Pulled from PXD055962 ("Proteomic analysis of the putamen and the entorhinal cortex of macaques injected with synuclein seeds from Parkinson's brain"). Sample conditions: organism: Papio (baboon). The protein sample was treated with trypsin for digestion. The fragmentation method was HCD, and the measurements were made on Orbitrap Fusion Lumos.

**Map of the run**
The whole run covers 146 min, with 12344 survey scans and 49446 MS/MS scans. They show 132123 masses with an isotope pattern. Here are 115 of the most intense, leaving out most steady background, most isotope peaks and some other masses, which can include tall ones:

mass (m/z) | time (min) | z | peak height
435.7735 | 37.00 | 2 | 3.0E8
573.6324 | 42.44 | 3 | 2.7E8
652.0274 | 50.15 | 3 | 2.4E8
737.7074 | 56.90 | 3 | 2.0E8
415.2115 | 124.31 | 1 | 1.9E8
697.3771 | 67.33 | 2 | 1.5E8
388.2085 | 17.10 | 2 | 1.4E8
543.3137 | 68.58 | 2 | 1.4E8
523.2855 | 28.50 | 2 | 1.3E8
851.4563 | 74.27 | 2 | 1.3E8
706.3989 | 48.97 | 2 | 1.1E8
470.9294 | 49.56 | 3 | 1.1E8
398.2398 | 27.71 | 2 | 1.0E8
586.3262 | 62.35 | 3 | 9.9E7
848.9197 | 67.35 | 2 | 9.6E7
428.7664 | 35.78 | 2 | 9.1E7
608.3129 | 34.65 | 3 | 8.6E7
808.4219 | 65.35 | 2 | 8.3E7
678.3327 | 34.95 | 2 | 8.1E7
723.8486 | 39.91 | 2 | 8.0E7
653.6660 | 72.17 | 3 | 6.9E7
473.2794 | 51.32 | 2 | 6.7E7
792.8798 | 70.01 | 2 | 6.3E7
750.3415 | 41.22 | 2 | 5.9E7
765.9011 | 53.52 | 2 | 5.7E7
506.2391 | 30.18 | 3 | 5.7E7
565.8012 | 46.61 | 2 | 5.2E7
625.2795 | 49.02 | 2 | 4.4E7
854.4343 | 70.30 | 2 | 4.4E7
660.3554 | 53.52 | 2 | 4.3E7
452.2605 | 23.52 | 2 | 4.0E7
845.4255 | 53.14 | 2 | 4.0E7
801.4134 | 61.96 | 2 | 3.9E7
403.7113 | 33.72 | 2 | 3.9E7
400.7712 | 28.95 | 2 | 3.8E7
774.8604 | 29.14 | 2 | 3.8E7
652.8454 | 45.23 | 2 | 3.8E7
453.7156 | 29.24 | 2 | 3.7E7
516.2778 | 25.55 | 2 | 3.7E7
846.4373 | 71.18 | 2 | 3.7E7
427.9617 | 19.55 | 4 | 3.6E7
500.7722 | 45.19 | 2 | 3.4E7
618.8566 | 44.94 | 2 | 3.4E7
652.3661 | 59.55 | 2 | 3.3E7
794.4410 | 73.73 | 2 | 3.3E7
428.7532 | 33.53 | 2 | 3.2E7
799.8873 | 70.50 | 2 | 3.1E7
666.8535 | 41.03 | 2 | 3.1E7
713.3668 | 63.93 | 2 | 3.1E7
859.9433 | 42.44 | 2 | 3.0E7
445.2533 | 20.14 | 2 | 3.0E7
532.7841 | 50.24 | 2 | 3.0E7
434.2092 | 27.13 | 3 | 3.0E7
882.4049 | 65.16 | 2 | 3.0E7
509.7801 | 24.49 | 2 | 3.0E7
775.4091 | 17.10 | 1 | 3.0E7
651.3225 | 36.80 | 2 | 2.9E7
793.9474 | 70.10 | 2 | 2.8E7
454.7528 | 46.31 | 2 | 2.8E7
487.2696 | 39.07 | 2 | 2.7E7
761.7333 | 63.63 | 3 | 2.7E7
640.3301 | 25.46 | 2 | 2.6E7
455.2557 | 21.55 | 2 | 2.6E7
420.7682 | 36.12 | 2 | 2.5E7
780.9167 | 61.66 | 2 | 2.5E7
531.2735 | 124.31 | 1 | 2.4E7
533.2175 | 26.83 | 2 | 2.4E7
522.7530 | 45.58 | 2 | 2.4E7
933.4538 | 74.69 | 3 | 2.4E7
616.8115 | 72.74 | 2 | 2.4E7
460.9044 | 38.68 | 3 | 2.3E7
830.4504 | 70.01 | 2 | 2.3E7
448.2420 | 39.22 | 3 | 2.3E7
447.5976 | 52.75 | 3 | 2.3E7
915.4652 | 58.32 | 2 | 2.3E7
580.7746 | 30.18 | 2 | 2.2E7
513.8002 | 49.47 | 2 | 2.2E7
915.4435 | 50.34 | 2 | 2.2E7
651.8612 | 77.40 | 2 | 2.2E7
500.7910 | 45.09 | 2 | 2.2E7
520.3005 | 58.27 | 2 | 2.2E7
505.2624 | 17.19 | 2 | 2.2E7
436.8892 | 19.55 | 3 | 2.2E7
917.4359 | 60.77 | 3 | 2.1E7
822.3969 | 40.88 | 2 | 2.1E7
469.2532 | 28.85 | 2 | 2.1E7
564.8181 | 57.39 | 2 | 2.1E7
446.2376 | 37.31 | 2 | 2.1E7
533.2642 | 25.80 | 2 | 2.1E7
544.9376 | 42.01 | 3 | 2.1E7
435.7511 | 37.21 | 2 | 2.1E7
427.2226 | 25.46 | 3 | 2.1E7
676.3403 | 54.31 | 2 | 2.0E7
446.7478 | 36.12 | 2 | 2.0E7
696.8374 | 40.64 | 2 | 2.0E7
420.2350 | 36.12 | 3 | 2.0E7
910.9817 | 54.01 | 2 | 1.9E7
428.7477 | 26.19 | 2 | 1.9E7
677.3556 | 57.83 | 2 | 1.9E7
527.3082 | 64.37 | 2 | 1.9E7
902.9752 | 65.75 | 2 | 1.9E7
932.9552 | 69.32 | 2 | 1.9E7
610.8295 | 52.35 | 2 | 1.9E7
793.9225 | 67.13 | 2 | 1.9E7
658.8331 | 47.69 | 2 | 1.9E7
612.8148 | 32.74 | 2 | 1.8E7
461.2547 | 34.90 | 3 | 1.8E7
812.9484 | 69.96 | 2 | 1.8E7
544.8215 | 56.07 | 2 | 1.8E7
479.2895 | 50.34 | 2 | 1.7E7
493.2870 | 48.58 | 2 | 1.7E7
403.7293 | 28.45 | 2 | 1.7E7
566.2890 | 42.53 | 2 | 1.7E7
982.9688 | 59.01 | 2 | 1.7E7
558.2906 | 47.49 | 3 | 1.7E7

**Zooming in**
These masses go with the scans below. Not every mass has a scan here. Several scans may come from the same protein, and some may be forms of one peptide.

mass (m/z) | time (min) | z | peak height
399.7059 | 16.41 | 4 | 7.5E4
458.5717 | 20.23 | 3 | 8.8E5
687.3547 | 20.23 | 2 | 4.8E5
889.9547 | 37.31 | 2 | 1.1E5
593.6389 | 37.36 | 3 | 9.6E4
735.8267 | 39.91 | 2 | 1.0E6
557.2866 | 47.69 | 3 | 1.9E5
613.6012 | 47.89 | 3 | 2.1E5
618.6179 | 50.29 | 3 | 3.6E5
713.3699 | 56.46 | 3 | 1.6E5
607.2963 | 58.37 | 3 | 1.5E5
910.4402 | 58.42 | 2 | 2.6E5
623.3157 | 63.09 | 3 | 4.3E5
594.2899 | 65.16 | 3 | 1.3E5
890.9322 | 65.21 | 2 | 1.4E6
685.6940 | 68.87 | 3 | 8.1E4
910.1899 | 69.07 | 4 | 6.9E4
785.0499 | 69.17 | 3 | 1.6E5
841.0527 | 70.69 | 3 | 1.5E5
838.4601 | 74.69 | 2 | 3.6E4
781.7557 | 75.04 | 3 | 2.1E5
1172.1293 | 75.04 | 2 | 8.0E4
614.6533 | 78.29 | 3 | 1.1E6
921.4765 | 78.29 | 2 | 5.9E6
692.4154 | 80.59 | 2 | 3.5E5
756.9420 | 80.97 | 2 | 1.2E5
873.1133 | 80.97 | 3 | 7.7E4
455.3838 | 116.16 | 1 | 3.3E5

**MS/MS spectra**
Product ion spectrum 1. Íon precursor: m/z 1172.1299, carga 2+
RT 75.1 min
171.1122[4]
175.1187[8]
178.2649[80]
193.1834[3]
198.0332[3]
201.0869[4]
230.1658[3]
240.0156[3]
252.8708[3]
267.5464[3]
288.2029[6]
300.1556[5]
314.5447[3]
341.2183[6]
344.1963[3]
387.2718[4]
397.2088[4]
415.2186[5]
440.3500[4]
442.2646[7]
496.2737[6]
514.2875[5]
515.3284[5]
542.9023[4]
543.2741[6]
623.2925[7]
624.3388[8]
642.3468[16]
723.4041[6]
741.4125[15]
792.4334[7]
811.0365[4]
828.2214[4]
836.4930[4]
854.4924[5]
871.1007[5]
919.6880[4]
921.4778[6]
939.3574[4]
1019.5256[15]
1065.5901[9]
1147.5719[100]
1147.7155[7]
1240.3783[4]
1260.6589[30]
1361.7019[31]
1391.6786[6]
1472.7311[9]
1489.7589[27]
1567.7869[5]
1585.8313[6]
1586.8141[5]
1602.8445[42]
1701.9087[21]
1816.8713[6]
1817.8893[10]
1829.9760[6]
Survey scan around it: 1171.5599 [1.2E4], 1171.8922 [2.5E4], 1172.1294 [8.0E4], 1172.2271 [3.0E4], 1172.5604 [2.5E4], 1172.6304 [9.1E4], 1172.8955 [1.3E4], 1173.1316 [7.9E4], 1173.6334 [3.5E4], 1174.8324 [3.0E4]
Peak assignments: y9 = 1147.5719, y13 = 1602.8445, y11 = 1361.7019, y10 = 1260.6589, y12 = 1489.7589, y14 = 1701.9087, b6 = 642.3468, b7 = 741.4125, b10-H2O = 1065.5901, y12-NH3 = 1472.7311, y1 = 175.1187, b6-H2O = 624.3388, y6 = 792.4334, int(TLQV) = 442.2646, b7-H2O = 723.4041, int(LQV) = 341.2183, y15 = 1829.9760, y13-NH3 = 1585.8313, y7 = 921.4778, b5-H2O = 496.2737, y2 = 288.2029, b8 = 854.4924, int(AETL) = 415.2186, b5 = 514.2875, y4 = 515.3284, b3 = 300.1556, b8-H2O = 836.4930, int(AE) = 201.0869, b2 = 171.1122, y3 = 387.2718
Best match: VAETLQVLQTLPEENYQVLR (almost certain)

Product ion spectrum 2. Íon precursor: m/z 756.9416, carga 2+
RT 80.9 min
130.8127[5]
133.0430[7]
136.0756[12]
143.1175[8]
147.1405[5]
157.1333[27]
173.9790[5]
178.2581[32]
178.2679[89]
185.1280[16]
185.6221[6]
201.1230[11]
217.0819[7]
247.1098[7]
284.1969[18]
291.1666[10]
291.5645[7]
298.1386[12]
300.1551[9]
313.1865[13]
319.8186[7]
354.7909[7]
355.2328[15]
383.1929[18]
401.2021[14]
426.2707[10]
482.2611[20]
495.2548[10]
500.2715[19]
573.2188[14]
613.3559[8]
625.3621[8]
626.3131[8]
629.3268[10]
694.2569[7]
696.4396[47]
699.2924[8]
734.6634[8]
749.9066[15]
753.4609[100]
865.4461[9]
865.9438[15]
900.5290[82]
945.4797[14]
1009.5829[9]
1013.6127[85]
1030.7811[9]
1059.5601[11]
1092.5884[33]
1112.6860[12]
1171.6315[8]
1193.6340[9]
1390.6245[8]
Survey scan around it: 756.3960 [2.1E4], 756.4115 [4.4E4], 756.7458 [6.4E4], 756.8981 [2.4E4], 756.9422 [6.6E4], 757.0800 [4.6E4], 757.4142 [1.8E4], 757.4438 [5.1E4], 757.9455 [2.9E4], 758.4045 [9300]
Peak assignments: y7 = 753.4609, y9 = 1013.6127, y8 = 900.5290, y6 = 696.4396, a2 = 157.1333, b5-H2O = 482.2611, b5 = 500.2715, b4-H2O = 383.1929, b2 = 185.1280, b4 = 401.2021, y10 = 1112.6860, int(TV) = 201.1230, b3 = 300.1551, b6 = 613.3559, int(DT) = 217.0819
Best match: ALDTVLFGPPLLTR (almost certain)
Apparently also in the isolation window: GLIAAIC[Carbamidomethyl]AGPTALLAHEIGFGSK/3 at m/z 756.41, with b3 = 284.1969, y3 = 291.1666, b4 = 355.2328, b5 = 426.2707, y5 = 495.2548, y9 = 945.4797

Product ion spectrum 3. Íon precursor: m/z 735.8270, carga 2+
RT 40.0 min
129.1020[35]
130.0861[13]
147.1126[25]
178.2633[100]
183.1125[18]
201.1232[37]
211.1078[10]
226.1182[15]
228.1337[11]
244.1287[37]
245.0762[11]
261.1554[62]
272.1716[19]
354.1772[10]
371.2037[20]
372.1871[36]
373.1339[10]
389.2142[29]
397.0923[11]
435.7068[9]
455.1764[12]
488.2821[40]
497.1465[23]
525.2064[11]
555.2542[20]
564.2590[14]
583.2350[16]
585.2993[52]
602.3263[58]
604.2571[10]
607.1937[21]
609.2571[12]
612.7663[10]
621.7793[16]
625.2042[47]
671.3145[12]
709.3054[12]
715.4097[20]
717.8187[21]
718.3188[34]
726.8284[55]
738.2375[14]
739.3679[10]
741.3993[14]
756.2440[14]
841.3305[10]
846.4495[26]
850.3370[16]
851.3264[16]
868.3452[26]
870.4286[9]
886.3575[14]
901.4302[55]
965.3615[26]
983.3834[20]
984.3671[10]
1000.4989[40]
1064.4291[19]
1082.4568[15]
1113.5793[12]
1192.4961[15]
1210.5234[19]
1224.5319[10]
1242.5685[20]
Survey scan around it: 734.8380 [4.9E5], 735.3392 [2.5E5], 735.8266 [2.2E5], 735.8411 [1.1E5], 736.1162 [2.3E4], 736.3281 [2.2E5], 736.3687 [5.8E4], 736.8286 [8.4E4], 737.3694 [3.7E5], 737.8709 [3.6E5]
Peak assignments: nothing assigned
Best match: unidentified

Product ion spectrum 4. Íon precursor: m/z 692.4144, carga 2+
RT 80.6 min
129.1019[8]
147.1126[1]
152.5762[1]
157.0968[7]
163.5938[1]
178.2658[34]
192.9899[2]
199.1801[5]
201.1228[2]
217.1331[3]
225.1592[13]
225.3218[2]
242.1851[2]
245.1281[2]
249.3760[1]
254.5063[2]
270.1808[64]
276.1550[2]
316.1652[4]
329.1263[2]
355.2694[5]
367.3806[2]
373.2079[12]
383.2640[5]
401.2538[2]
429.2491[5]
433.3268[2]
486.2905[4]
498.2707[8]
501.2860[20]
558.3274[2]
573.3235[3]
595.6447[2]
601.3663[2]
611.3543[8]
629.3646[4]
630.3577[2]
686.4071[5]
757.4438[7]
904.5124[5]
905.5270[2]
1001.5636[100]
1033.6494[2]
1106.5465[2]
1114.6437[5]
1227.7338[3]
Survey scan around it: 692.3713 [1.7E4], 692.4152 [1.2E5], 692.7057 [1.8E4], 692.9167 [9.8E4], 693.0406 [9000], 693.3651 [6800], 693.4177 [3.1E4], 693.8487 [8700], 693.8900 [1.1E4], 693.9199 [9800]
Peak assignments: y9 = 1001.5636, b3 = 270.1808, y9++ = 501.2860, y3 = 373.2079, a2 = 129.1019, y7 = 757.4438, b2 = 157.0968, y10 = 1114.6437, b4 = 383.2640, int(IPFA) = 429.2491, a4 = 355.2694, y6 = 686.4071, y8 = 904.5124, int(PFA) = 316.1652, int(PFALSL) = 629.3646, y4 = 486.2905, int(PF-CO) = 217.1331, y5 = 573.3235, y11 = 1227.7338, int(LS) = 201.1228, int(PF) = 245.1281, a3 = 242.1851, y2 = 276.1550, y1 = 147.1126
Best match: GVLIPFALSLPEK (almost certain)

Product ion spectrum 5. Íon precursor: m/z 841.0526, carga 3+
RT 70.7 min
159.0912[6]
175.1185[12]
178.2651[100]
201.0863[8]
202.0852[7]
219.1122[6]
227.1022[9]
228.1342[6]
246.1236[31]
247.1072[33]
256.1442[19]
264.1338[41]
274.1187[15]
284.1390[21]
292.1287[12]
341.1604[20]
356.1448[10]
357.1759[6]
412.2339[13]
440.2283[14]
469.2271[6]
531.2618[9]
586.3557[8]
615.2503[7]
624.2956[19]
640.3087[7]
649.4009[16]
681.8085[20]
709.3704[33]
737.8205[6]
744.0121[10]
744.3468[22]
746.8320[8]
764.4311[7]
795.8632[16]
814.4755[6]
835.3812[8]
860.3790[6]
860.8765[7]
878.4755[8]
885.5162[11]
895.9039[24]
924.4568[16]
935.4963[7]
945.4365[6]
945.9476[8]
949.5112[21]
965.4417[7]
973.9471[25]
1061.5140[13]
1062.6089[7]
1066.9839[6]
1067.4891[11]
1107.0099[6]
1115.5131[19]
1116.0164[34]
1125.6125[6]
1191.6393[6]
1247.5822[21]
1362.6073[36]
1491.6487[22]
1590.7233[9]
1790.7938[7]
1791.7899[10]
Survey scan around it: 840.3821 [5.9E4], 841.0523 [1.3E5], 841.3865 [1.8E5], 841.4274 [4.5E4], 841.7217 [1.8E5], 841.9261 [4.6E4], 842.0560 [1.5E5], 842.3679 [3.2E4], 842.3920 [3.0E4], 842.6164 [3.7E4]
Peak assignments: a2 = 264.1338, y11 = 1362.6073, y19++ iso1 = 1116.0164, y17++ = 973.9471, y15++ = 895.9039, y12 = 1491.6487, y19+++ iso1 = 744.3468, y10 = 1247.5822, int(PW) = 284.1390, int(PWG) = 341.1604, y11++ = 681.8085, y19++ = 1115.5131, int(PW-CO) = 256.1442, y10++ = 624.2956, y5 = 649.4009, y13++ = 795.8632, y7 = 924.4568, b2-H2O = 274.1187, int(PWGV) = 440.2283, y8 = 1061.5140, y1 = 175.1185, b2 = 292.1287, y18++ iso1 = 1067.4891, y19+++ = 744.0121, y15 iso1 = 1791.7899, y13 = 1590.7233, y8++ = 531.2618, prec-NH3+++ = 835.3812, int(AE) = 201.0863, y14++ iso1 = 860.8765, y6 = 764.4311, y15 = 1790.7938, int(PWGVAE) = 640.3087, y17-NH3++ = 965.4417, b5-NH3 = 615.2503, y18++ = 1066.9839, y19-NH3++ = 1107.0099, imm. W = 159.0912, y12-NH3++ = 737.8205, int(GVA) = 228.1342, int(GVAE) = 357.1759, y16++ = 945.4365, y14++ = 860.3790
Best match: QYPWGVAEVEN[Deamidated]GEHC[Carbamidomethyl]DFTILR (almost certain)

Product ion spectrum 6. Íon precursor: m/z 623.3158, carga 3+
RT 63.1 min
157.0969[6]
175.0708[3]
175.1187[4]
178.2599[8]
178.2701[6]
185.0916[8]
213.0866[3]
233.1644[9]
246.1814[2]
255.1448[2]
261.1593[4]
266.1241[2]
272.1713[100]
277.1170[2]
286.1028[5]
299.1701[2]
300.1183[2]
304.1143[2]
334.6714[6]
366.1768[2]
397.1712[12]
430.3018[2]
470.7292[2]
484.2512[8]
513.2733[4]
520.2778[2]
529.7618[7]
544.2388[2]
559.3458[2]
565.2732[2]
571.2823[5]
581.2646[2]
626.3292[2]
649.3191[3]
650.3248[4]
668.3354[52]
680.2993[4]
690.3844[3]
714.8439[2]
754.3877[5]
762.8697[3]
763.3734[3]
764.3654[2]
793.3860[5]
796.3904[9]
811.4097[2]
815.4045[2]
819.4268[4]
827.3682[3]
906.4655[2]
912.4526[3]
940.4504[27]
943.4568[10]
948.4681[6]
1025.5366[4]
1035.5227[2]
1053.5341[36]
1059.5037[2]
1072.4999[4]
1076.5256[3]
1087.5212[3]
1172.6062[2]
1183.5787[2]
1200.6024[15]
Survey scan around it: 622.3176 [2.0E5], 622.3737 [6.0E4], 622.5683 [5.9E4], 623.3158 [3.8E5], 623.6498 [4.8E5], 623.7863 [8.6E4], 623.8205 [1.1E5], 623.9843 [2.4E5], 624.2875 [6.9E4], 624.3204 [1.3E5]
Peak assignments: y2 = 272.1713, y6 = 668.3354, b9 = 1053.5341, b8 = 940.4504, b10 = 1200.6024, int(PSPD) = 397.1712, a2 = 233.1644, int(PS) = 185.0916, y4 = 484.2512, y6++ = 334.6714, int(PS-CO) = 157.0969, b6 = 754.3877, y5 = 571.2823, b2 = 261.1593, y1 = 175.1187, a9 = 1025.5366, y6-H2O = 650.3248, int(PD) = 213.0866, a8 = 912.4526, a10 = 1172.6062, b9-H2O = 1035.5227, b8++ = 470.7292, b5 = 626.3292, y2-NH3 = 255.1448, y7 = 815.4045, int(SPD) = 300.1183, int(HQ) = 266.1241, b7 = 811.4097, int(LDH) = 366.1768, b10-NH3 = 1183.5787
Best match: FLLDHQGELFPSPDPR (almost certain)

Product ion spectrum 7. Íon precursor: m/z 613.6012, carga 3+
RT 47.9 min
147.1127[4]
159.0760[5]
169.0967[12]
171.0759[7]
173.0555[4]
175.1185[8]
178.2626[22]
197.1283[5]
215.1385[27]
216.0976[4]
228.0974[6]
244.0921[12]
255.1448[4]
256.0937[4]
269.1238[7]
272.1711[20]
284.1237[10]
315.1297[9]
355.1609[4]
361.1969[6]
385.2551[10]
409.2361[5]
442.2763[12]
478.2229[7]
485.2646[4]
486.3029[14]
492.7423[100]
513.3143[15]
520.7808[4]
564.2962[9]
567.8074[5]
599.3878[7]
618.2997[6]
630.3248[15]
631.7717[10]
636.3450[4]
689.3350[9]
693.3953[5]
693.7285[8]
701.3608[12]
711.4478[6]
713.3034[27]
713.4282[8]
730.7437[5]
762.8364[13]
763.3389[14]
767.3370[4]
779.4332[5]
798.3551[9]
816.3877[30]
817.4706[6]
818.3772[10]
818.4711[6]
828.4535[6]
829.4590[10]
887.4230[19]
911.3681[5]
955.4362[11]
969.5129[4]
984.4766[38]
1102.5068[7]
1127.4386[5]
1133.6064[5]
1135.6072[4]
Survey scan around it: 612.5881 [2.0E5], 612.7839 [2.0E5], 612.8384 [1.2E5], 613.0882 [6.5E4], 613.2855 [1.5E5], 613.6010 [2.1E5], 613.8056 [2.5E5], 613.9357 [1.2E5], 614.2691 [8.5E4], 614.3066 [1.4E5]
Peak assignments: y11++ = 713.3034, y12++ iso1 = 763.3389, y12++ = 762.8364, b3 = 244.0921, y8 = 955.4362, y7 = 818.3772, y10++ = 631.7717, y6 = 689.3350, y13++ = 798.3551, b4 = 315.1297, y1 = 175.1185, y9 = 1102.5068, y8++ = 478.2229, y2 = 361.1969, y5 = 618.2997, b2 = 173.0555, a3 = 216.0976
Best match: GDAAVYC[Carbamidomethyl]FHEAAGEWR (almost certain)
Apparently also in the isolation window: EIPADAPWEAK/2 at m/z 613.81, with y1 = 147.1127, y5 = 630.3248, y6 = 701.3608, y7 = 816.3877, y8 = 887.4230, y9 = 984.4766

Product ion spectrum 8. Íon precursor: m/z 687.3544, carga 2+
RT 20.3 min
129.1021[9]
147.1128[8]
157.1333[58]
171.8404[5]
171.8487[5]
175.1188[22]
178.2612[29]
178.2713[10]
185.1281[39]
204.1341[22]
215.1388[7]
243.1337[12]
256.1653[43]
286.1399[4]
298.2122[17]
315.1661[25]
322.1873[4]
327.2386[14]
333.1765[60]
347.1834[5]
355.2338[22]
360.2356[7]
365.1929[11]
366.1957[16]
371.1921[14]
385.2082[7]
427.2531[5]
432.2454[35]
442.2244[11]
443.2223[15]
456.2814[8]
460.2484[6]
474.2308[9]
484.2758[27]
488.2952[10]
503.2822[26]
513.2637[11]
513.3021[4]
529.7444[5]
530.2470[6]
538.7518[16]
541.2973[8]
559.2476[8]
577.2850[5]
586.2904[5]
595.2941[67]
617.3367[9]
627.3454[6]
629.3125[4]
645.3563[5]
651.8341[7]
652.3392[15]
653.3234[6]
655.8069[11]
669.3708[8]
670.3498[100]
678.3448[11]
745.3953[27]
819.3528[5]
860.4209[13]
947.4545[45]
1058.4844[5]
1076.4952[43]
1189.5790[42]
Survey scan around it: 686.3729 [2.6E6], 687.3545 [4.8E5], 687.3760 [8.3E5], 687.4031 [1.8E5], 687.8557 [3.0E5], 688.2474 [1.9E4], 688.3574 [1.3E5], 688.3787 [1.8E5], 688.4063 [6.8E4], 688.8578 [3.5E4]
Peak assignments: y10++ = 595.2941, a2 = 157.1333, y8 = 947.4545, y9 = 1076.4952, y10 = 1189.5790, b2 = 185.1281, y6 = 745.3953, b3 = 298.2122, y9++ = 538.7518, y7 = 860.4209, int(LE) = 243.1337, prec-H2O++ = 678.3448, y4 = 488.2952, y1-H2O = 129.1021, y5 = 617.3367, y8++ = 474.2308, y1 = 147.1128, y3 = 360.2356, y11++ = 651.8341, int(LE-CO) = 215.1388, y9-H2O++ iso1 = 530.2470, y9-H2O++ = 529.7444, y9-H2O = 1058.4844, y10-H2O++ = 586.2904, b4 = 427.2531, b6 = 629.3125
Best match: AILESDQEQGRK (almost certain)

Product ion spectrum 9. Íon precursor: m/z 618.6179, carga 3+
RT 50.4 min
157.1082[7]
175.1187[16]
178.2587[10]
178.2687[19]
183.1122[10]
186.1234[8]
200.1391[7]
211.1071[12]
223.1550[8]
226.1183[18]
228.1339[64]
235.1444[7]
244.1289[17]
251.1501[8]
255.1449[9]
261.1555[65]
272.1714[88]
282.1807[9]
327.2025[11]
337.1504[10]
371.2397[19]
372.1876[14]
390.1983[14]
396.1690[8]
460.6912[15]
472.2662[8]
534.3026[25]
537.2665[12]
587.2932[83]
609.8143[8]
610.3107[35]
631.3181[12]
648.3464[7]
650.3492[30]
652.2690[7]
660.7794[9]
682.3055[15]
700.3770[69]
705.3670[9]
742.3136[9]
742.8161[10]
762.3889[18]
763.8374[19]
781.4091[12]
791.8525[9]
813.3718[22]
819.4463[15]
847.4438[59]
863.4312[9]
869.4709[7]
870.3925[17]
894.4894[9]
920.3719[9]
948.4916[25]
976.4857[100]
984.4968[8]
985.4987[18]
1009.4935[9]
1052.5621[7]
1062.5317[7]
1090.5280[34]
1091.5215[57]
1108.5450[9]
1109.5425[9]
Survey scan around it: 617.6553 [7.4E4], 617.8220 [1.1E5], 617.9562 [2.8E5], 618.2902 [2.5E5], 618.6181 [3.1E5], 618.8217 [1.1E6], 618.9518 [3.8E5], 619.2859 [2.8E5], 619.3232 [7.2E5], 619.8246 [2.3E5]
Peak assignments: y2 = 272.1714, b2 = 228.1339, y4 = 534.3026, y3 = 371.2397, y7 = 762.3889, y1 = 175.1187, y5-NH3 = 631.3181, b2-NH3 = 211.1071, b3 = 327.2025, y2-NH3 = 255.1449, b7 = 920.3719, y8 = 863.4312, y6 = 705.3670, y3++ = 186.1234, y1-H2O = 157.1082, a2 = 200.1391, y5 = 648.3464
Best match: INVYYNEATGGNYVPR with an aluminium ion in place of three protons (+23.958 Da) (unlocalised) (highly likely)

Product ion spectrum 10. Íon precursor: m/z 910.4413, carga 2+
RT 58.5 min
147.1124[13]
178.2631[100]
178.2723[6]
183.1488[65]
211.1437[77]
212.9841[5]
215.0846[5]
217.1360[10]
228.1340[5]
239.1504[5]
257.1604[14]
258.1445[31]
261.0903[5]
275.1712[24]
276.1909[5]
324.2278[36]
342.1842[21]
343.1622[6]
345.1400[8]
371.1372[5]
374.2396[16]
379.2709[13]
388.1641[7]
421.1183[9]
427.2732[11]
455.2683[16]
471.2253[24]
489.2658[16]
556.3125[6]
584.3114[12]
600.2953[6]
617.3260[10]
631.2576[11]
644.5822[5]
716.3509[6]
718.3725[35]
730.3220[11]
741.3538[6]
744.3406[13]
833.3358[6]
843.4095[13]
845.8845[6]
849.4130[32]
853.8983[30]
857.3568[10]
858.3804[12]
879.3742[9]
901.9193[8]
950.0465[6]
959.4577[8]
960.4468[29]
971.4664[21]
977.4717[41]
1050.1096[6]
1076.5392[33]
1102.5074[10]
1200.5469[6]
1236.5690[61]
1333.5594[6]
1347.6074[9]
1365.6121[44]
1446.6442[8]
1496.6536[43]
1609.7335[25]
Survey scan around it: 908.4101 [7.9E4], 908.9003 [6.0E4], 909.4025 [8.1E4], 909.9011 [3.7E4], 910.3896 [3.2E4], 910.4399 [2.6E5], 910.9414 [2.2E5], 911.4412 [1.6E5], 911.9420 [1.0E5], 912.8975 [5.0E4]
Peak assignments: b2 = 211.1437, a2 = 183.1488, y10 = 1236.5690, y11 = 1365.6121, y12 = 1496.6536, y8 = 977.4717, b3 = 324.2278, y6 = 718.3725, y9 = 1076.5392, y7 = 849.4130, y2-NH3 = 258.1445, y14++ = 853.8983, y8-NH3 = 960.4468, y13 = 1609.7335, y2 = 275.1712, int(PLME) = 471.2253, int(PLM) = 342.1842, b8 = 971.4664, y3 = 374.2396, b4 = 455.2683, y4 = 489.2658, y2-H2O = 257.1604, y1 = 147.1124, b7 = 843.4095, b6 = 744.3406, b5 = 584.3114, int(PLMEC[Carbamidomethyl]V) = 730.3220, int(PLMEC[Carbamidomethyl]) = 631.2576, a4 = 427.2732, b9 = 1102.5074, y5 = 617.3260, y11-H2O = 1347.6074, int(MEC[Carbamidomethyl]) = 421.1183, b12 = 1446.6442, prec-NH3++ = 901.9193, int(TQD) = 345.1400, y8-H2O = 959.4577, int(C[Carbamidomethyl]VQ) = 388.1641, a5 = 556.3125, y5-NH3 = 600.2953, int(QDV) = 343.1622, a6 = 716.3509, int(VQ) = 228.1340, int(ME) = 261.0903
Best match: LPLMEC[Carbamidomethyl]VQMTQDVQK (almost certain)

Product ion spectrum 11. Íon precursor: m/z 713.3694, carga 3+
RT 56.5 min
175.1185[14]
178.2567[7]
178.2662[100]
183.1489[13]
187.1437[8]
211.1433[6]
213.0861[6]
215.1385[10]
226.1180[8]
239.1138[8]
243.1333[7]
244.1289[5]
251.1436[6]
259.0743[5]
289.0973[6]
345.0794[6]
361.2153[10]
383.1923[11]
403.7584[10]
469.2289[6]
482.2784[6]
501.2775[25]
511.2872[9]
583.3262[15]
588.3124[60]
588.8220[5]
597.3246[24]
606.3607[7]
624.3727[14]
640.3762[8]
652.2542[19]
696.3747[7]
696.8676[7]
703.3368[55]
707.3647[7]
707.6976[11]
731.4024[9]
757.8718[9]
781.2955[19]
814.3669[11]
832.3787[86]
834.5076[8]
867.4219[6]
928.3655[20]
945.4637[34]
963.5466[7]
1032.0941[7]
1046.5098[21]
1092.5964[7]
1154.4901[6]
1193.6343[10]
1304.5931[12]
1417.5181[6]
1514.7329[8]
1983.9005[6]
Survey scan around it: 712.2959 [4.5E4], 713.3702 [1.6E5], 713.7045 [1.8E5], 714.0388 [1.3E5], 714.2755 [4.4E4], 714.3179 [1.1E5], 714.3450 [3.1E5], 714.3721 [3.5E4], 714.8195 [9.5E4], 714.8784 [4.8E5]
Peak assignments: y7 = 832.3787, y5 = 588.3124, y6 = 703.3368, y8 = 945.4637, y4 = 501.2775, b11++ = 597.3246, y9 = 1046.5098, y1 = 175.1185, b6 = 624.3727, int(LP-CO) = 183.1489, y11 = 1304.5931, prec-NH3+++ = 707.6976, b4 = 383.1923, y7-H2O = 814.3669, int(TL) = 215.1385, b7++ = 361.2153, b11 = 1193.6343, y13++ = 757.8718, b5 = 511.2872, y13 = 1514.7329, int(PQ) = 226.1180, b8 = 834.5076, int(TL-CO) = 187.1437, b10 = 1092.5964, b9 = 963.5466, prec-H2O+++ = 707.3647, b6-H2O = 606.3607, int(IE) = 243.1333, b9++ = 482.2784, int(PIEE) = 469.2289, y4++ = 251.1436, int(LP) = 211.1433, int(DK) = 244.1289
Best match: PGIDKLPIEETLEDSPQTR (almost certain)

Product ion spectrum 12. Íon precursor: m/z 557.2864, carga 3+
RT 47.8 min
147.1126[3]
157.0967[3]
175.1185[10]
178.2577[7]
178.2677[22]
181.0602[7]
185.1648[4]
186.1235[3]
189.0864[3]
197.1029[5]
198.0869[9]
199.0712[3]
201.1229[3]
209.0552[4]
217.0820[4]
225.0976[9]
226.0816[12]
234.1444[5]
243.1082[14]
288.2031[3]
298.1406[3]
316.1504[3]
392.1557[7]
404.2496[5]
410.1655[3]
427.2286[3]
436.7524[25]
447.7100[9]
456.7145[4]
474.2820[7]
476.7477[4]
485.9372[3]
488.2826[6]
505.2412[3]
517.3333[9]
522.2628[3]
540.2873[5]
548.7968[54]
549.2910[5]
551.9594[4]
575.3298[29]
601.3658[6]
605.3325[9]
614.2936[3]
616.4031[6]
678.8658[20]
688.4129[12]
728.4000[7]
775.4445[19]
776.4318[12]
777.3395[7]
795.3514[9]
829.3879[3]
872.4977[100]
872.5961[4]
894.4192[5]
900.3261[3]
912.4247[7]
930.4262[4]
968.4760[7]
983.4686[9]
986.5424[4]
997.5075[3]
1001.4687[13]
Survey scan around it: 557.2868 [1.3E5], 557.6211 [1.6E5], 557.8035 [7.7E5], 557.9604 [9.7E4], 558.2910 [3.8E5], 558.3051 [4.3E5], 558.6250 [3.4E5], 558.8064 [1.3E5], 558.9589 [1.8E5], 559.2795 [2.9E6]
Peak assignments: y7 = 776.4318, b7 = 795.3514, b8++ = 447.7100, y5 = 517.3333, b7-H2O = 777.3395, y6 = 616.4031, y4 = 404.2496, b8 = 894.4192, y2 = 234.1444, y1 = 147.1126
Best match: KFTTDDSVC[Carbamidomethyl]VLGISK (highly likely)
Apparently also in the isolation window: QNPSITWIR/2 at m/z 557.80, with y1 = 175.1185, b2 = 243.1082, y2 = 288.2031, y3 = 474.2820, y4 = 575.3298, y5 = 688.4129, y6 = 775.4445, y7 = 872.4977, y8 = 986.5424

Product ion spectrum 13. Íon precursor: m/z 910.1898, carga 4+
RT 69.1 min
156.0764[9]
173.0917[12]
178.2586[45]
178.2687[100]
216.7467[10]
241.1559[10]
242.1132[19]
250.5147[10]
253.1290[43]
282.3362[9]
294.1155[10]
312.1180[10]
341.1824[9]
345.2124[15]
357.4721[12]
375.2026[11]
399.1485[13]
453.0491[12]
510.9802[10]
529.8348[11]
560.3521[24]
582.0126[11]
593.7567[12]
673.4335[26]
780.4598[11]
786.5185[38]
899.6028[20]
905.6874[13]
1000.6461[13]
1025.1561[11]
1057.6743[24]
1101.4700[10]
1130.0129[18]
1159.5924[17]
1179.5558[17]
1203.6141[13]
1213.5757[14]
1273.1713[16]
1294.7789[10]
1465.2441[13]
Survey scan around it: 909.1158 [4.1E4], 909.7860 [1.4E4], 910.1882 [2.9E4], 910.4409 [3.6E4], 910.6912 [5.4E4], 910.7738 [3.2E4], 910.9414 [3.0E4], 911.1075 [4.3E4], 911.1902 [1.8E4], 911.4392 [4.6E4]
Peak assignments: y6 = 786.5185, y5 = 673.4335, y4 = 560.3521, y9 = 1057.6743, y7 = 899.6028, y25++ = 1273.1713, prec-H2O++++ = 905.6874, y28-NH3++ = 1465.2441, y8 = 1000.6461, b4-H2O = 399.1485, a2 = 173.0917, b3-H2O = 312.1180
Best match: EAESC[Carbamidomethyl]DC[Carbamidomethyl]LQGFQLTHSLGGGTGSGMGTLLISK[Carbamidomethyl]IR (less likely) / EAESC[Carbamidomethyl]DC[Carbamidomethyl]LQGFQLTHSLGGGTGSGMGTLLLSK[Carbamidomethyl]IR (less likely)

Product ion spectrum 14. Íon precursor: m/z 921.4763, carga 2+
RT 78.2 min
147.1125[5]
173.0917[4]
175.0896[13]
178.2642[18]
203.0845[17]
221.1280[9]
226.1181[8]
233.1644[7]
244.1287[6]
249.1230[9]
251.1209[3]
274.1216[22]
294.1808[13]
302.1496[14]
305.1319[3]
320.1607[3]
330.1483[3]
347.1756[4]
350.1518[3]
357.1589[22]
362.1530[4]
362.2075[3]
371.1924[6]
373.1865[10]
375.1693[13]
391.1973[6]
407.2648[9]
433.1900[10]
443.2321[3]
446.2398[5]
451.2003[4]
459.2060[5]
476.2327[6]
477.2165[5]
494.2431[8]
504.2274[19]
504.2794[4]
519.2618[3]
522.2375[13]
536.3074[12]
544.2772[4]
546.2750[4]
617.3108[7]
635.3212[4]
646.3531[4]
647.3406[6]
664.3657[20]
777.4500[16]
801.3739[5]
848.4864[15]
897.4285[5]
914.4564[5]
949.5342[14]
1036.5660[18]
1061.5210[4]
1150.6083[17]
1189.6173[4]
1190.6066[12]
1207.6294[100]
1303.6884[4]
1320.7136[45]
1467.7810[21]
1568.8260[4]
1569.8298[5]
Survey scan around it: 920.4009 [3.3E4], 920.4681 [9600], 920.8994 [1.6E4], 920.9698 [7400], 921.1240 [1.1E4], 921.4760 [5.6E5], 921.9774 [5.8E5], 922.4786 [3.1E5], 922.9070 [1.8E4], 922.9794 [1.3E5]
Peak assignments: y11 = 1207.6294, y12 = 1320.7136, b4-H2O = 357.1589, b3 = 274.1216, y13 = 1467.7810, y5 = 664.3657, b5-H2O = 504.2274, y9 = 1036.5660, b2 = 203.0845, y10 = 1150.6083, y6 = 777.4500, y7 = 848.4864, int(ATF-H2O) = 302.1496, y8 = 949.5342, b4 = 375.1693, a2 = 175.0896, b5 = 522.2375, y2 = 294.1808, y4 = 536.3074, y11-NH3 = 1190.6066, int(TF) = 249.1230, y3 = 407.2648, int(TF-CO) = 221.1280, a5 = 494.2431, int(AAT-H2O) = 226.1181, b6-H2O = 617.3108, int(IQE) = 371.1924, int(AATF) = 391.1973, int(AAT) = 244.1287, y5-NH3 = 647.3406, y1 = 147.1125, y14 iso1 = 1569.8298, y12-NH3 = 1303.6884, int(AT) = 173.0917, y11-H2O = 1189.6173, y14 = 1568.8260, y5-H2O = 646.3531, b6 = 635.3212, a4 = 347.1756, int(ATF) = 320.1607, int(TFI) = 362.2075
Best match: MAATFIGNSTAIQELFK (almost certain)

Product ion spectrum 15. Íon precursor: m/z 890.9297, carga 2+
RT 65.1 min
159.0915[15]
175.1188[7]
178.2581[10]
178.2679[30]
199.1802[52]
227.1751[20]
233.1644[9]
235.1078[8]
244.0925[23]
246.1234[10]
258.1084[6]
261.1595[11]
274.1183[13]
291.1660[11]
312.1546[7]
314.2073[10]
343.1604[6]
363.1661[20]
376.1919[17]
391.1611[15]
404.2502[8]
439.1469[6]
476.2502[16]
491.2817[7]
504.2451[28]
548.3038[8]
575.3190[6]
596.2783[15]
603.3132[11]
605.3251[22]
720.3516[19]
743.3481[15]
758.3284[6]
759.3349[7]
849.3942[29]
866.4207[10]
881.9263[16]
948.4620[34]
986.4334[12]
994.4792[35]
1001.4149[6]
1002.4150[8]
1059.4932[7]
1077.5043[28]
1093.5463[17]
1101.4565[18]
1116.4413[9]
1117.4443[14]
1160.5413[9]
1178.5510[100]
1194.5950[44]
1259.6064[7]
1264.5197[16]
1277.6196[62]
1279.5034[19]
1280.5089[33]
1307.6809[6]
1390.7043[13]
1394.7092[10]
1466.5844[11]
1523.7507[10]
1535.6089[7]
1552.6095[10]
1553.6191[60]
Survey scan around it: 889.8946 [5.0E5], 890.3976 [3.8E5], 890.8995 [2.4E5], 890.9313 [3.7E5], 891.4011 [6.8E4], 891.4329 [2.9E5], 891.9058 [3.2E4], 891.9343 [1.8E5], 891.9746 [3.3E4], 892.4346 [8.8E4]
Peak assignments: y10 = 1194.5950, y8 = 994.4792, y7-NH3 = 849.3942, y9 = 1093.5463, prec-H2O++ = 881.9263, y7 = 866.4207, y13 = 1523.7507, y12 = 1394.7092, y1 = 175.1188, b2 = 258.1084, y11 = 1307.6809
Best match: QEESITVQTMMNTLR (almost certain)

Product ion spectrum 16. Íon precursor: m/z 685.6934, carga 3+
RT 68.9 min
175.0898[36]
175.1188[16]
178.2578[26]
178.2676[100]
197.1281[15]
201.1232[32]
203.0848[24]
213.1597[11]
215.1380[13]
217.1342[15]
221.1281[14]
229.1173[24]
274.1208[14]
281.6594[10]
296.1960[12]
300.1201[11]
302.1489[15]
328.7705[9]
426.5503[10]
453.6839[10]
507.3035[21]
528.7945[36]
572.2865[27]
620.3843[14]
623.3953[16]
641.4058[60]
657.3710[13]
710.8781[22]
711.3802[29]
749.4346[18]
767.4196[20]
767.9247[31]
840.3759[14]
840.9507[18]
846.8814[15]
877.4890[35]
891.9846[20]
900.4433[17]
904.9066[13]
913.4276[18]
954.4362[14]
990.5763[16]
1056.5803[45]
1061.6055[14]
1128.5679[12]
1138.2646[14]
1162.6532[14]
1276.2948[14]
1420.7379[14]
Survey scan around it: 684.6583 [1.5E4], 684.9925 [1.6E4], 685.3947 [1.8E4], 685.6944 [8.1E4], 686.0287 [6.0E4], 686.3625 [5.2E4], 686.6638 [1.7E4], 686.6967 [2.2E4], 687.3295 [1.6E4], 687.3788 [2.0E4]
Relative to scan 14, this peptide measures about 213.12 Da heavier. Recurring here: that scan's b2 and b3. Moved by the same mass: that scan's y2 to 507.3035 (y3 here), y3 to 620.3843 (y4 here), y4 to 749.4346 (y5 here), y5 to 877.4890 (y6 here), y6 to 990.5763 (y7 here).
Peak assignments: a2 = 175.0898, y6 = 877.4890, y13++ iso1 = 767.9247, y12++ iso1 = 711.3802, b2 = 203.0848, y12++ = 710.8781, y3 = 507.3035, y13++ = 767.4196, y5 = 749.4346, y14++ = 840.9507, y7 = 990.5763, y1 = 175.1188, y4 = 620.3843, y12 = 1420.7379, y8 = 1061.6055, y9 = 1162.6532, b3 = 274.1208
Best match: MAATFIGNSTAIQELFK[Carbamidomethyl]R (more likely than not)

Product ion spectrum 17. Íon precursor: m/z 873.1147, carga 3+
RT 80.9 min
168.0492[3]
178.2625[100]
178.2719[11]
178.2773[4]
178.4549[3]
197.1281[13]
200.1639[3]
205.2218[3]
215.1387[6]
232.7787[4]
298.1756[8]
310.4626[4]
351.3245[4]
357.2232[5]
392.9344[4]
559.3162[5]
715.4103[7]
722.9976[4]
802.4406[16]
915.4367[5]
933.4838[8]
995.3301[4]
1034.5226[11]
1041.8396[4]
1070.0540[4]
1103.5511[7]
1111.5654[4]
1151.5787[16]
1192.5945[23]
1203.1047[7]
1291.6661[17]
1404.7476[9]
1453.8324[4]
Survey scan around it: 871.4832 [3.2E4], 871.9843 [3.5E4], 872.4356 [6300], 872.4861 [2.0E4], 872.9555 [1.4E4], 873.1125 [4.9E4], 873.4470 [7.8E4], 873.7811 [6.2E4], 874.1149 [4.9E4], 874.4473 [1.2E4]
Peak assignments: y12 = 1192.5945, y13 = 1291.6661, y8 = 802.4406, y22++ = 1151.5787, b2-H2O = 197.1281, y10 = 1034.5226, y14 = 1404.7476, y9 = 933.4838, b3-H2O = 298.1756, y7 = 715.4103, b2 = 215.1387, y3 = 357.2232, y5 = 559.3162
Best match: LTTPTYGDLNHLVSATMSGVTTS[Dehydrated]LR (less likely)

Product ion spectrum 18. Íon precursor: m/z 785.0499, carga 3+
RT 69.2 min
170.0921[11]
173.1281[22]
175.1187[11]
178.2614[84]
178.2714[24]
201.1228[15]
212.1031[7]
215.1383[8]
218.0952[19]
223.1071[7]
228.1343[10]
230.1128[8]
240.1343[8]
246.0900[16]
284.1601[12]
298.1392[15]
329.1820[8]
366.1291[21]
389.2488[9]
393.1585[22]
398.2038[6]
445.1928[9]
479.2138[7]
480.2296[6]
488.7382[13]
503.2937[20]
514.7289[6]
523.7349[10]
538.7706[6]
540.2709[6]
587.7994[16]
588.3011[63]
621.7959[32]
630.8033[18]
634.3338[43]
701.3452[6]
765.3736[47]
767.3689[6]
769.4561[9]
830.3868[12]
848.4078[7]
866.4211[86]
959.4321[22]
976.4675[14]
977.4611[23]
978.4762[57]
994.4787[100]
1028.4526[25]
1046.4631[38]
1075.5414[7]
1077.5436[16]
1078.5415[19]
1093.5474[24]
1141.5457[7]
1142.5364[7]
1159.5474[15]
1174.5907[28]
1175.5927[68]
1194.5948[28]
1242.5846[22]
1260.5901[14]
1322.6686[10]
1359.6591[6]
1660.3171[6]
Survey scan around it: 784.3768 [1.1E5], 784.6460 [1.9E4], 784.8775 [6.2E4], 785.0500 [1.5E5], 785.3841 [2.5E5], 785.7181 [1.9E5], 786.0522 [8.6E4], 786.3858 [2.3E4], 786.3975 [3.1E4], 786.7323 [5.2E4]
Compared with scan 15, the neutral mass is about 572.28 Da heavier. The peaks in common include that scan's y1, y7, y8, y9 and y10. Shifted by that mass: that scan's b2 to 830.3868 (b7 here).
Peak assignments: y8 = 994.4787, y7 = 866.4211, y6 = 765.3736, y5 = 634.3338, b9 = 1046.4631, b11-H2O++ = 621.7959, y10 = 1194.5948, b9-H2O = 1028.4526, y9 = 1093.5474, y8-NH3 = 977.4611, b11-H2O = 1242.5846, b8 = 959.4321, int(SL-CO) = 173.1281, y4 = 503.2937, int(MN-CO) = 218.0952, b11++ = 630.8033, int(MN) = 246.0900, b10 = 1159.5474, int(SL) = 201.1228, b3-H2O = 298.1392, b11 = 1260.5901, y8-H2O = 976.4675, y8-H2O++ = 488.7382, b7 = 830.3868, y1 = 175.1187, int(VQ) = 228.1343, b9++ = 523.7349, b4 = 445.1928, y3 = 389.2488, int(QT) = 230.1128, int(IT) = 215.1383, int(TVQ) = 329.1820, y9-H2O = 1075.5414, int(QT-H2O) = 212.1031, b10-H2O = 1141.5457, y7-H2O = 848.4078, b6 = 701.3452, b12 = 1359.6591, b9-H2O++ = 514.7289
Best match: DSLEKQEESITVQTMMNTLR (almost certain)

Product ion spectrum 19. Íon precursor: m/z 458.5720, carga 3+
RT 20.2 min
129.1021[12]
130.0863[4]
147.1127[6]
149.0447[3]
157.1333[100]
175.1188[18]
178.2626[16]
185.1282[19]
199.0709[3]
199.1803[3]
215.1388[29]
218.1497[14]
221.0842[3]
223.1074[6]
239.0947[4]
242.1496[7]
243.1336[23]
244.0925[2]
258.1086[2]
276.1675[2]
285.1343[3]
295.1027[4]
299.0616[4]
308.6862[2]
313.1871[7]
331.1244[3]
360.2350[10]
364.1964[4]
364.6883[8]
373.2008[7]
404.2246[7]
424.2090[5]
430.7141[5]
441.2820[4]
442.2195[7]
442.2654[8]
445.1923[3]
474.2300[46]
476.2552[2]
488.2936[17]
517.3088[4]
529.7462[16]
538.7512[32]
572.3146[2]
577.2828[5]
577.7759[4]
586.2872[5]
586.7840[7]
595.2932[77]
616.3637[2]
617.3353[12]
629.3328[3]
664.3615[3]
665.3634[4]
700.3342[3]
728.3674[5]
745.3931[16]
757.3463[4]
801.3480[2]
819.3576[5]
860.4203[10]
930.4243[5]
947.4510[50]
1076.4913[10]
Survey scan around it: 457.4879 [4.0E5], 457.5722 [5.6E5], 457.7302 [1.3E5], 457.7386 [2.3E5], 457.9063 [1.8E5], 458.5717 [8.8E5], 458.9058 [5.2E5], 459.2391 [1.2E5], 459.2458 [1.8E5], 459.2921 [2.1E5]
Same neutral mass as scan 8, in a different charge state and at about the same time. Recurring here: that scan's y5, y6, y7, y8, y8++, y9, y9++ and y10++.
Peak assignments: a2 = 157.1333, y10++ = 595.2932, y8 = 947.4510, y8++ = 474.2300, y9++ = 538.7512, int(LE-CO) = 215.1388, int(LE) = 243.1336, b2 = 185.1282, y4 = 488.2936, y6 = 745.3931, y9-H2O++ = 529.7462, y5 = 617.3353, y1-H2O = 129.1021, y3 = 360.2350, y9 = 1076.4913, y7 = 860.4203, y6-NH3++ = 364.6883, y6++ = 373.2008, y10-NH3++ = 586.7840, y1 = 147.1127, y10-H2O++ = 586.2872, y7++ = 430.7141, y6-NH3 = 728.3674, y8-NH3 = 930.4243, y1-NH3 = 130.0863, y6-H2O++ = 364.1964, int(SDQ) = 331.1244, int(LESD) = 445.1923, int(DQ) = 244.0925, int(QE) = 258.1086
Best match: AILESDQEQGRK (almost certain)

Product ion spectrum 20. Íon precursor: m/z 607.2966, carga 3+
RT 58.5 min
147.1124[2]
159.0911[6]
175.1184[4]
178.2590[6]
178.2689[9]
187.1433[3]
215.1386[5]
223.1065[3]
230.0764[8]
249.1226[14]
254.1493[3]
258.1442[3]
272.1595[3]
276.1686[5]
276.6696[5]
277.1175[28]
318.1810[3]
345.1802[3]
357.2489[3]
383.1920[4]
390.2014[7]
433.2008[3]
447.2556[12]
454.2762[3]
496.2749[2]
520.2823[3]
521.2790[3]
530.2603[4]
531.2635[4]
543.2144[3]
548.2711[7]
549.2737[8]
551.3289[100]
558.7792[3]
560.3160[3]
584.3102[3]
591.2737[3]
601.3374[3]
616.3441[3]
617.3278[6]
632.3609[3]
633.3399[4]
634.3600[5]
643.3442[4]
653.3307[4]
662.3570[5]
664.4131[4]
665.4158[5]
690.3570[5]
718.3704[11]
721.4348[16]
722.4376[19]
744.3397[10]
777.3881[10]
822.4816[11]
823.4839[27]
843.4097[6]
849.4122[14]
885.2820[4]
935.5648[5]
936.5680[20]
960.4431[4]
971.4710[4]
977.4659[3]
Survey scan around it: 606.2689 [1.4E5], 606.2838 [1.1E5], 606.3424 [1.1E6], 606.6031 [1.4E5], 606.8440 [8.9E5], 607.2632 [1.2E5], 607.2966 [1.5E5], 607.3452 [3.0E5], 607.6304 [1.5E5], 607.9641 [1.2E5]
The same neutral mass as scan 10, in a different charge state and at about the same time. The peaks in common include that scan's b6, b7, b8, y1, y5, y6, y7 and y8.
Peak assignments: y7 = 849.4122, y6 = 718.3704, b6 = 744.3397, y5 = 617.3278, b7 = 843.4097, y8-NH3 = 960.4431, b8 = 971.4710, y9-NH3++ = 530.2603, b5 = 584.3102, y8 = 977.4659, y2-NH3 = 258.1442, y1 = 147.1124
Best match: LPLMEC[Carbamidomethyl]VQMTQDVQK (highly likely)

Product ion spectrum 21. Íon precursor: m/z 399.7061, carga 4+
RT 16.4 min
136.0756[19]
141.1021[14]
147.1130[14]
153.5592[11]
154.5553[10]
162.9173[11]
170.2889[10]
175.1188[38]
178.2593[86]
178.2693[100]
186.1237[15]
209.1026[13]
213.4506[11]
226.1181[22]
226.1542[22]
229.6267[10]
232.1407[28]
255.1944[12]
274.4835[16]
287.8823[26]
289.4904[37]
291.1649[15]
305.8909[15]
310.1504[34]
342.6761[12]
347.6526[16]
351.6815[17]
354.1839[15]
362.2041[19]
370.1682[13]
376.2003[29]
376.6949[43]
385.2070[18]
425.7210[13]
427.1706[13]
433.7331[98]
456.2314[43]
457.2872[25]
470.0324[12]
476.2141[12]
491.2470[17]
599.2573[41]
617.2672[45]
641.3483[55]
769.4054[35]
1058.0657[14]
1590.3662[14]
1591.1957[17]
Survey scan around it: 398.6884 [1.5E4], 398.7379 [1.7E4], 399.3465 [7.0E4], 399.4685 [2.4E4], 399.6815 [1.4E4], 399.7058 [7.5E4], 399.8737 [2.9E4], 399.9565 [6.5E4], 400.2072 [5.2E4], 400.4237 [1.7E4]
Peak assignments: nothing assigned
Best match: unidentified

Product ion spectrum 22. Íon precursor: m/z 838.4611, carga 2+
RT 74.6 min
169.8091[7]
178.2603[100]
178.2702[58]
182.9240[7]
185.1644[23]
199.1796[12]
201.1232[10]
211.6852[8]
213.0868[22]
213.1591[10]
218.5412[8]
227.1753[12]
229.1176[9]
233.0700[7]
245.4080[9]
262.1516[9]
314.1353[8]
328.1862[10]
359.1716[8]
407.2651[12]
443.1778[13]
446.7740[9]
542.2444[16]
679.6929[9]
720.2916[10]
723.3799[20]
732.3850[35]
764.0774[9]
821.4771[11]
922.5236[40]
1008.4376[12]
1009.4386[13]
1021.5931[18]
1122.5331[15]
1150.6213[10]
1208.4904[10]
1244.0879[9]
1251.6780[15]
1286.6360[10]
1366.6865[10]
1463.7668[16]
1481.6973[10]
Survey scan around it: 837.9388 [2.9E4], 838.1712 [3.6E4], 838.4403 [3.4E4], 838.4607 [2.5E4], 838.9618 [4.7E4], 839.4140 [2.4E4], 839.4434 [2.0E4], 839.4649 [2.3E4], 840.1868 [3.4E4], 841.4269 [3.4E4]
Peak assignments: y8 = 922.5236, y13++ = 732.3850, a2 = 185.1644, y13-H2O++ = 723.3799, y9 = 1021.5931, y13 = 1463.7668, int(PDTEV) = 542.2444, y11 = 1251.6780, int(PDTE) = 443.1778, y3 = 407.2651, y7 = 821.4771, y10 = 1150.6213, b2 = 213.1591, int(DLV) = 328.1862, int(PDT) = 314.1353
Best match: VLPDTEVTSDLVFLK (almost certain)

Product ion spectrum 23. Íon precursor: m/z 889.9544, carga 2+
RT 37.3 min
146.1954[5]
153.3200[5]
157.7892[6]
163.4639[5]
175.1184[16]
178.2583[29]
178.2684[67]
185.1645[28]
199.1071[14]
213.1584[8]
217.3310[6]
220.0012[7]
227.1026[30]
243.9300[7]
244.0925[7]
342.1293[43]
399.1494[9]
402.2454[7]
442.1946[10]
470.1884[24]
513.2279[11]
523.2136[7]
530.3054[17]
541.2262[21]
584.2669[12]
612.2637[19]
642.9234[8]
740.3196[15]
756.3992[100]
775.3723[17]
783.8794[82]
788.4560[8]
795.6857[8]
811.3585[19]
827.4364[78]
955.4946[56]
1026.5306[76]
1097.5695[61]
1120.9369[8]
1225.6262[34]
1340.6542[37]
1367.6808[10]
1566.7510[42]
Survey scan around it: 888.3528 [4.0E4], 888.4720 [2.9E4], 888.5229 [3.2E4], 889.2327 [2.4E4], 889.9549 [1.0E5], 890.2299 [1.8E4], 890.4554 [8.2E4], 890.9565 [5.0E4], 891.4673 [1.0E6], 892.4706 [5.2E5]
Peak assignments: y6 = 756.3992, y15++ = 783.8794, y7 = 827.4364, y9 = 1026.5306, y10 = 1097.5695, y8 = 955.4946, int(PED) = 342.1293, y15 = 1566.7510, y13 = 1340.6542, y12 = 1225.6262, int(PE) = 227.1026, a2 = 185.1645, int(PEDGA) = 470.1884, int(PEDGAA) = 541.2262, y15-NH3++ = 775.3723, y4 = 530.3054, y1 = 175.1184, int(PE-CO) = 199.1071, int(PEDG) = 399.1494, b2 = 213.1584, int(DGA) = 244.0925, y3 = 402.2454
Best match: VIPEDGAAAQAPEQVQR (almost certain)

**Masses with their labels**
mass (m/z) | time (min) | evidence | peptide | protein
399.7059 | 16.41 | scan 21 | no label | -
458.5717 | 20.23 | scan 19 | AILESDQEQGRK | Secernin 1 (A0A096MSI2)
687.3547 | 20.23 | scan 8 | AILESDQEQGRK | Secernin 1 (A0A096MSI2)
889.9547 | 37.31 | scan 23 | VIPEDGAAAQAPEQVQR | OGDHL
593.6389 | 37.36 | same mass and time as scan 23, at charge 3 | VIPEDGAAAQAPEQVQR | OGDHL
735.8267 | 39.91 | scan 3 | no label | -
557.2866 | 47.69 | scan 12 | KFTTDDSVC[Carbamidomethyl]VLGISK | PFKP
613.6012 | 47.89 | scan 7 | GDAAVYC[Carbamidomethyl]FHEAAGEWR | KBTBD11
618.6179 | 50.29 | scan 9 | INVYYNEATGGNYVPR + an aluminium ion in place of three protons (+23.958 Da) (site open) | a variant or close relative of TUBB4B
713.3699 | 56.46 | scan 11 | PGIDKLPIEETLEDSPQTR | APPL1
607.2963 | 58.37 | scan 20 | LPLMEC[Carbamidomethyl]VQMTQDVQK | PFKP
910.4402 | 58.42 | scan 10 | LPLMEC[Carbamidomethyl]VQMTQDVQK | PFKP
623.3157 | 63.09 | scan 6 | FLLDHQGELFPSPDPR | ARHGAP1
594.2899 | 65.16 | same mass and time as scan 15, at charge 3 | QEESITVQTMMNTLR | Secernin 1 (A0A096MSI2)
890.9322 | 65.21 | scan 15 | QEESITVQTMMNTLR | Secernin 1 (A0A096MSI2)
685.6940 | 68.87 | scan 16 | MAATFIGNSTAIQELFK[Carbamidomethyl]R (uncertain) | a variant or close relative of TUBB4B, if the peptide is right
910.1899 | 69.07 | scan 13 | EAESC[Carbamidomethyl]DC[Carbamidomethyl]LQGFQLTHSLGGGTGSGMGTLLISK[Carbamidomethyl]IR (only a guess) | TUBB4B, if the peptide is right
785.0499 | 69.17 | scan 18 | DSLEKQEESITVQTMMNTLR | Secernin 1 (A0A096MSI2)
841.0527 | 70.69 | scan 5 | QYPWGVAEVEN[Deamidated]GEHC[Carbamidomethyl]DFTILR | SEPTIN7
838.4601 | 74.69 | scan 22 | VLPDTEVTSDLVFLK | NEO1
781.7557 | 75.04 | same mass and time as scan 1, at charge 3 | VAETLQVLQTLPEENYQVLR | ARHGAP1
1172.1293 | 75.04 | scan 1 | VAETLQVLQTLPEENYQVLR | ARHGAP1
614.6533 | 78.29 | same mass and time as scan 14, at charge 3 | MAATFIGNSTAIQELFK | a variant or close relative of TUBB4B
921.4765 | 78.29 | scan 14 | MAATFIGNSTAIQELFK | a variant or close relative of TUBB4B
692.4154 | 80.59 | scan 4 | GVLIPFALSLPEK | KBTBD11
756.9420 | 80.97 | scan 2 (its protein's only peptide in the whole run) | ALDTVLFGPPLLTR | STIM1 (rests on one peptide)
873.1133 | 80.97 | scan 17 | LTTPTYGDLNHLVSATMSGVTTS[Dehydrated]LR (only a guess) | a variant or close relative of TUBB4B, if the peptide is right
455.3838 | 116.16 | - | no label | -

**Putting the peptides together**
- Scans 1 and 6: 2 peptides of Rho GTPase activating protein 1 (ARHGAP1, A0A096MXU4, Papio anubis). These scans cover residues 350-369 and 422-437 of its 439 residues.
- Scans 4 and 7: 2 peptides of Kelch repeat and BTB domain containing 11 (KBTBD11, A0A2I3MDD5, Papio anubis). These scans cover residues 323-338 and 602-614 of its 623 residues.
- Scans 8, 15, 18 and 19: 3 peptides of Secernin 1 (A0A096MSI2, Papio anubis). These scans cover residues 306-325 and 422-433 of its 480 residues.
- Scans 9 and 14: 2 peptides of Tubulin beta chain (TUBB4B, A0A2I3LVF9, Papio anubis) or of its close relatives. Scans 13, 16 and 17 may belong here too.
- Scans 10, 12 and 20: 2 peptides of ATP-dependent 6-phosphofructokinase (PFKP, A0A8I5MY08, Papio anubis). These scans cover residues 317-331 and 723-737 of its 797 residues.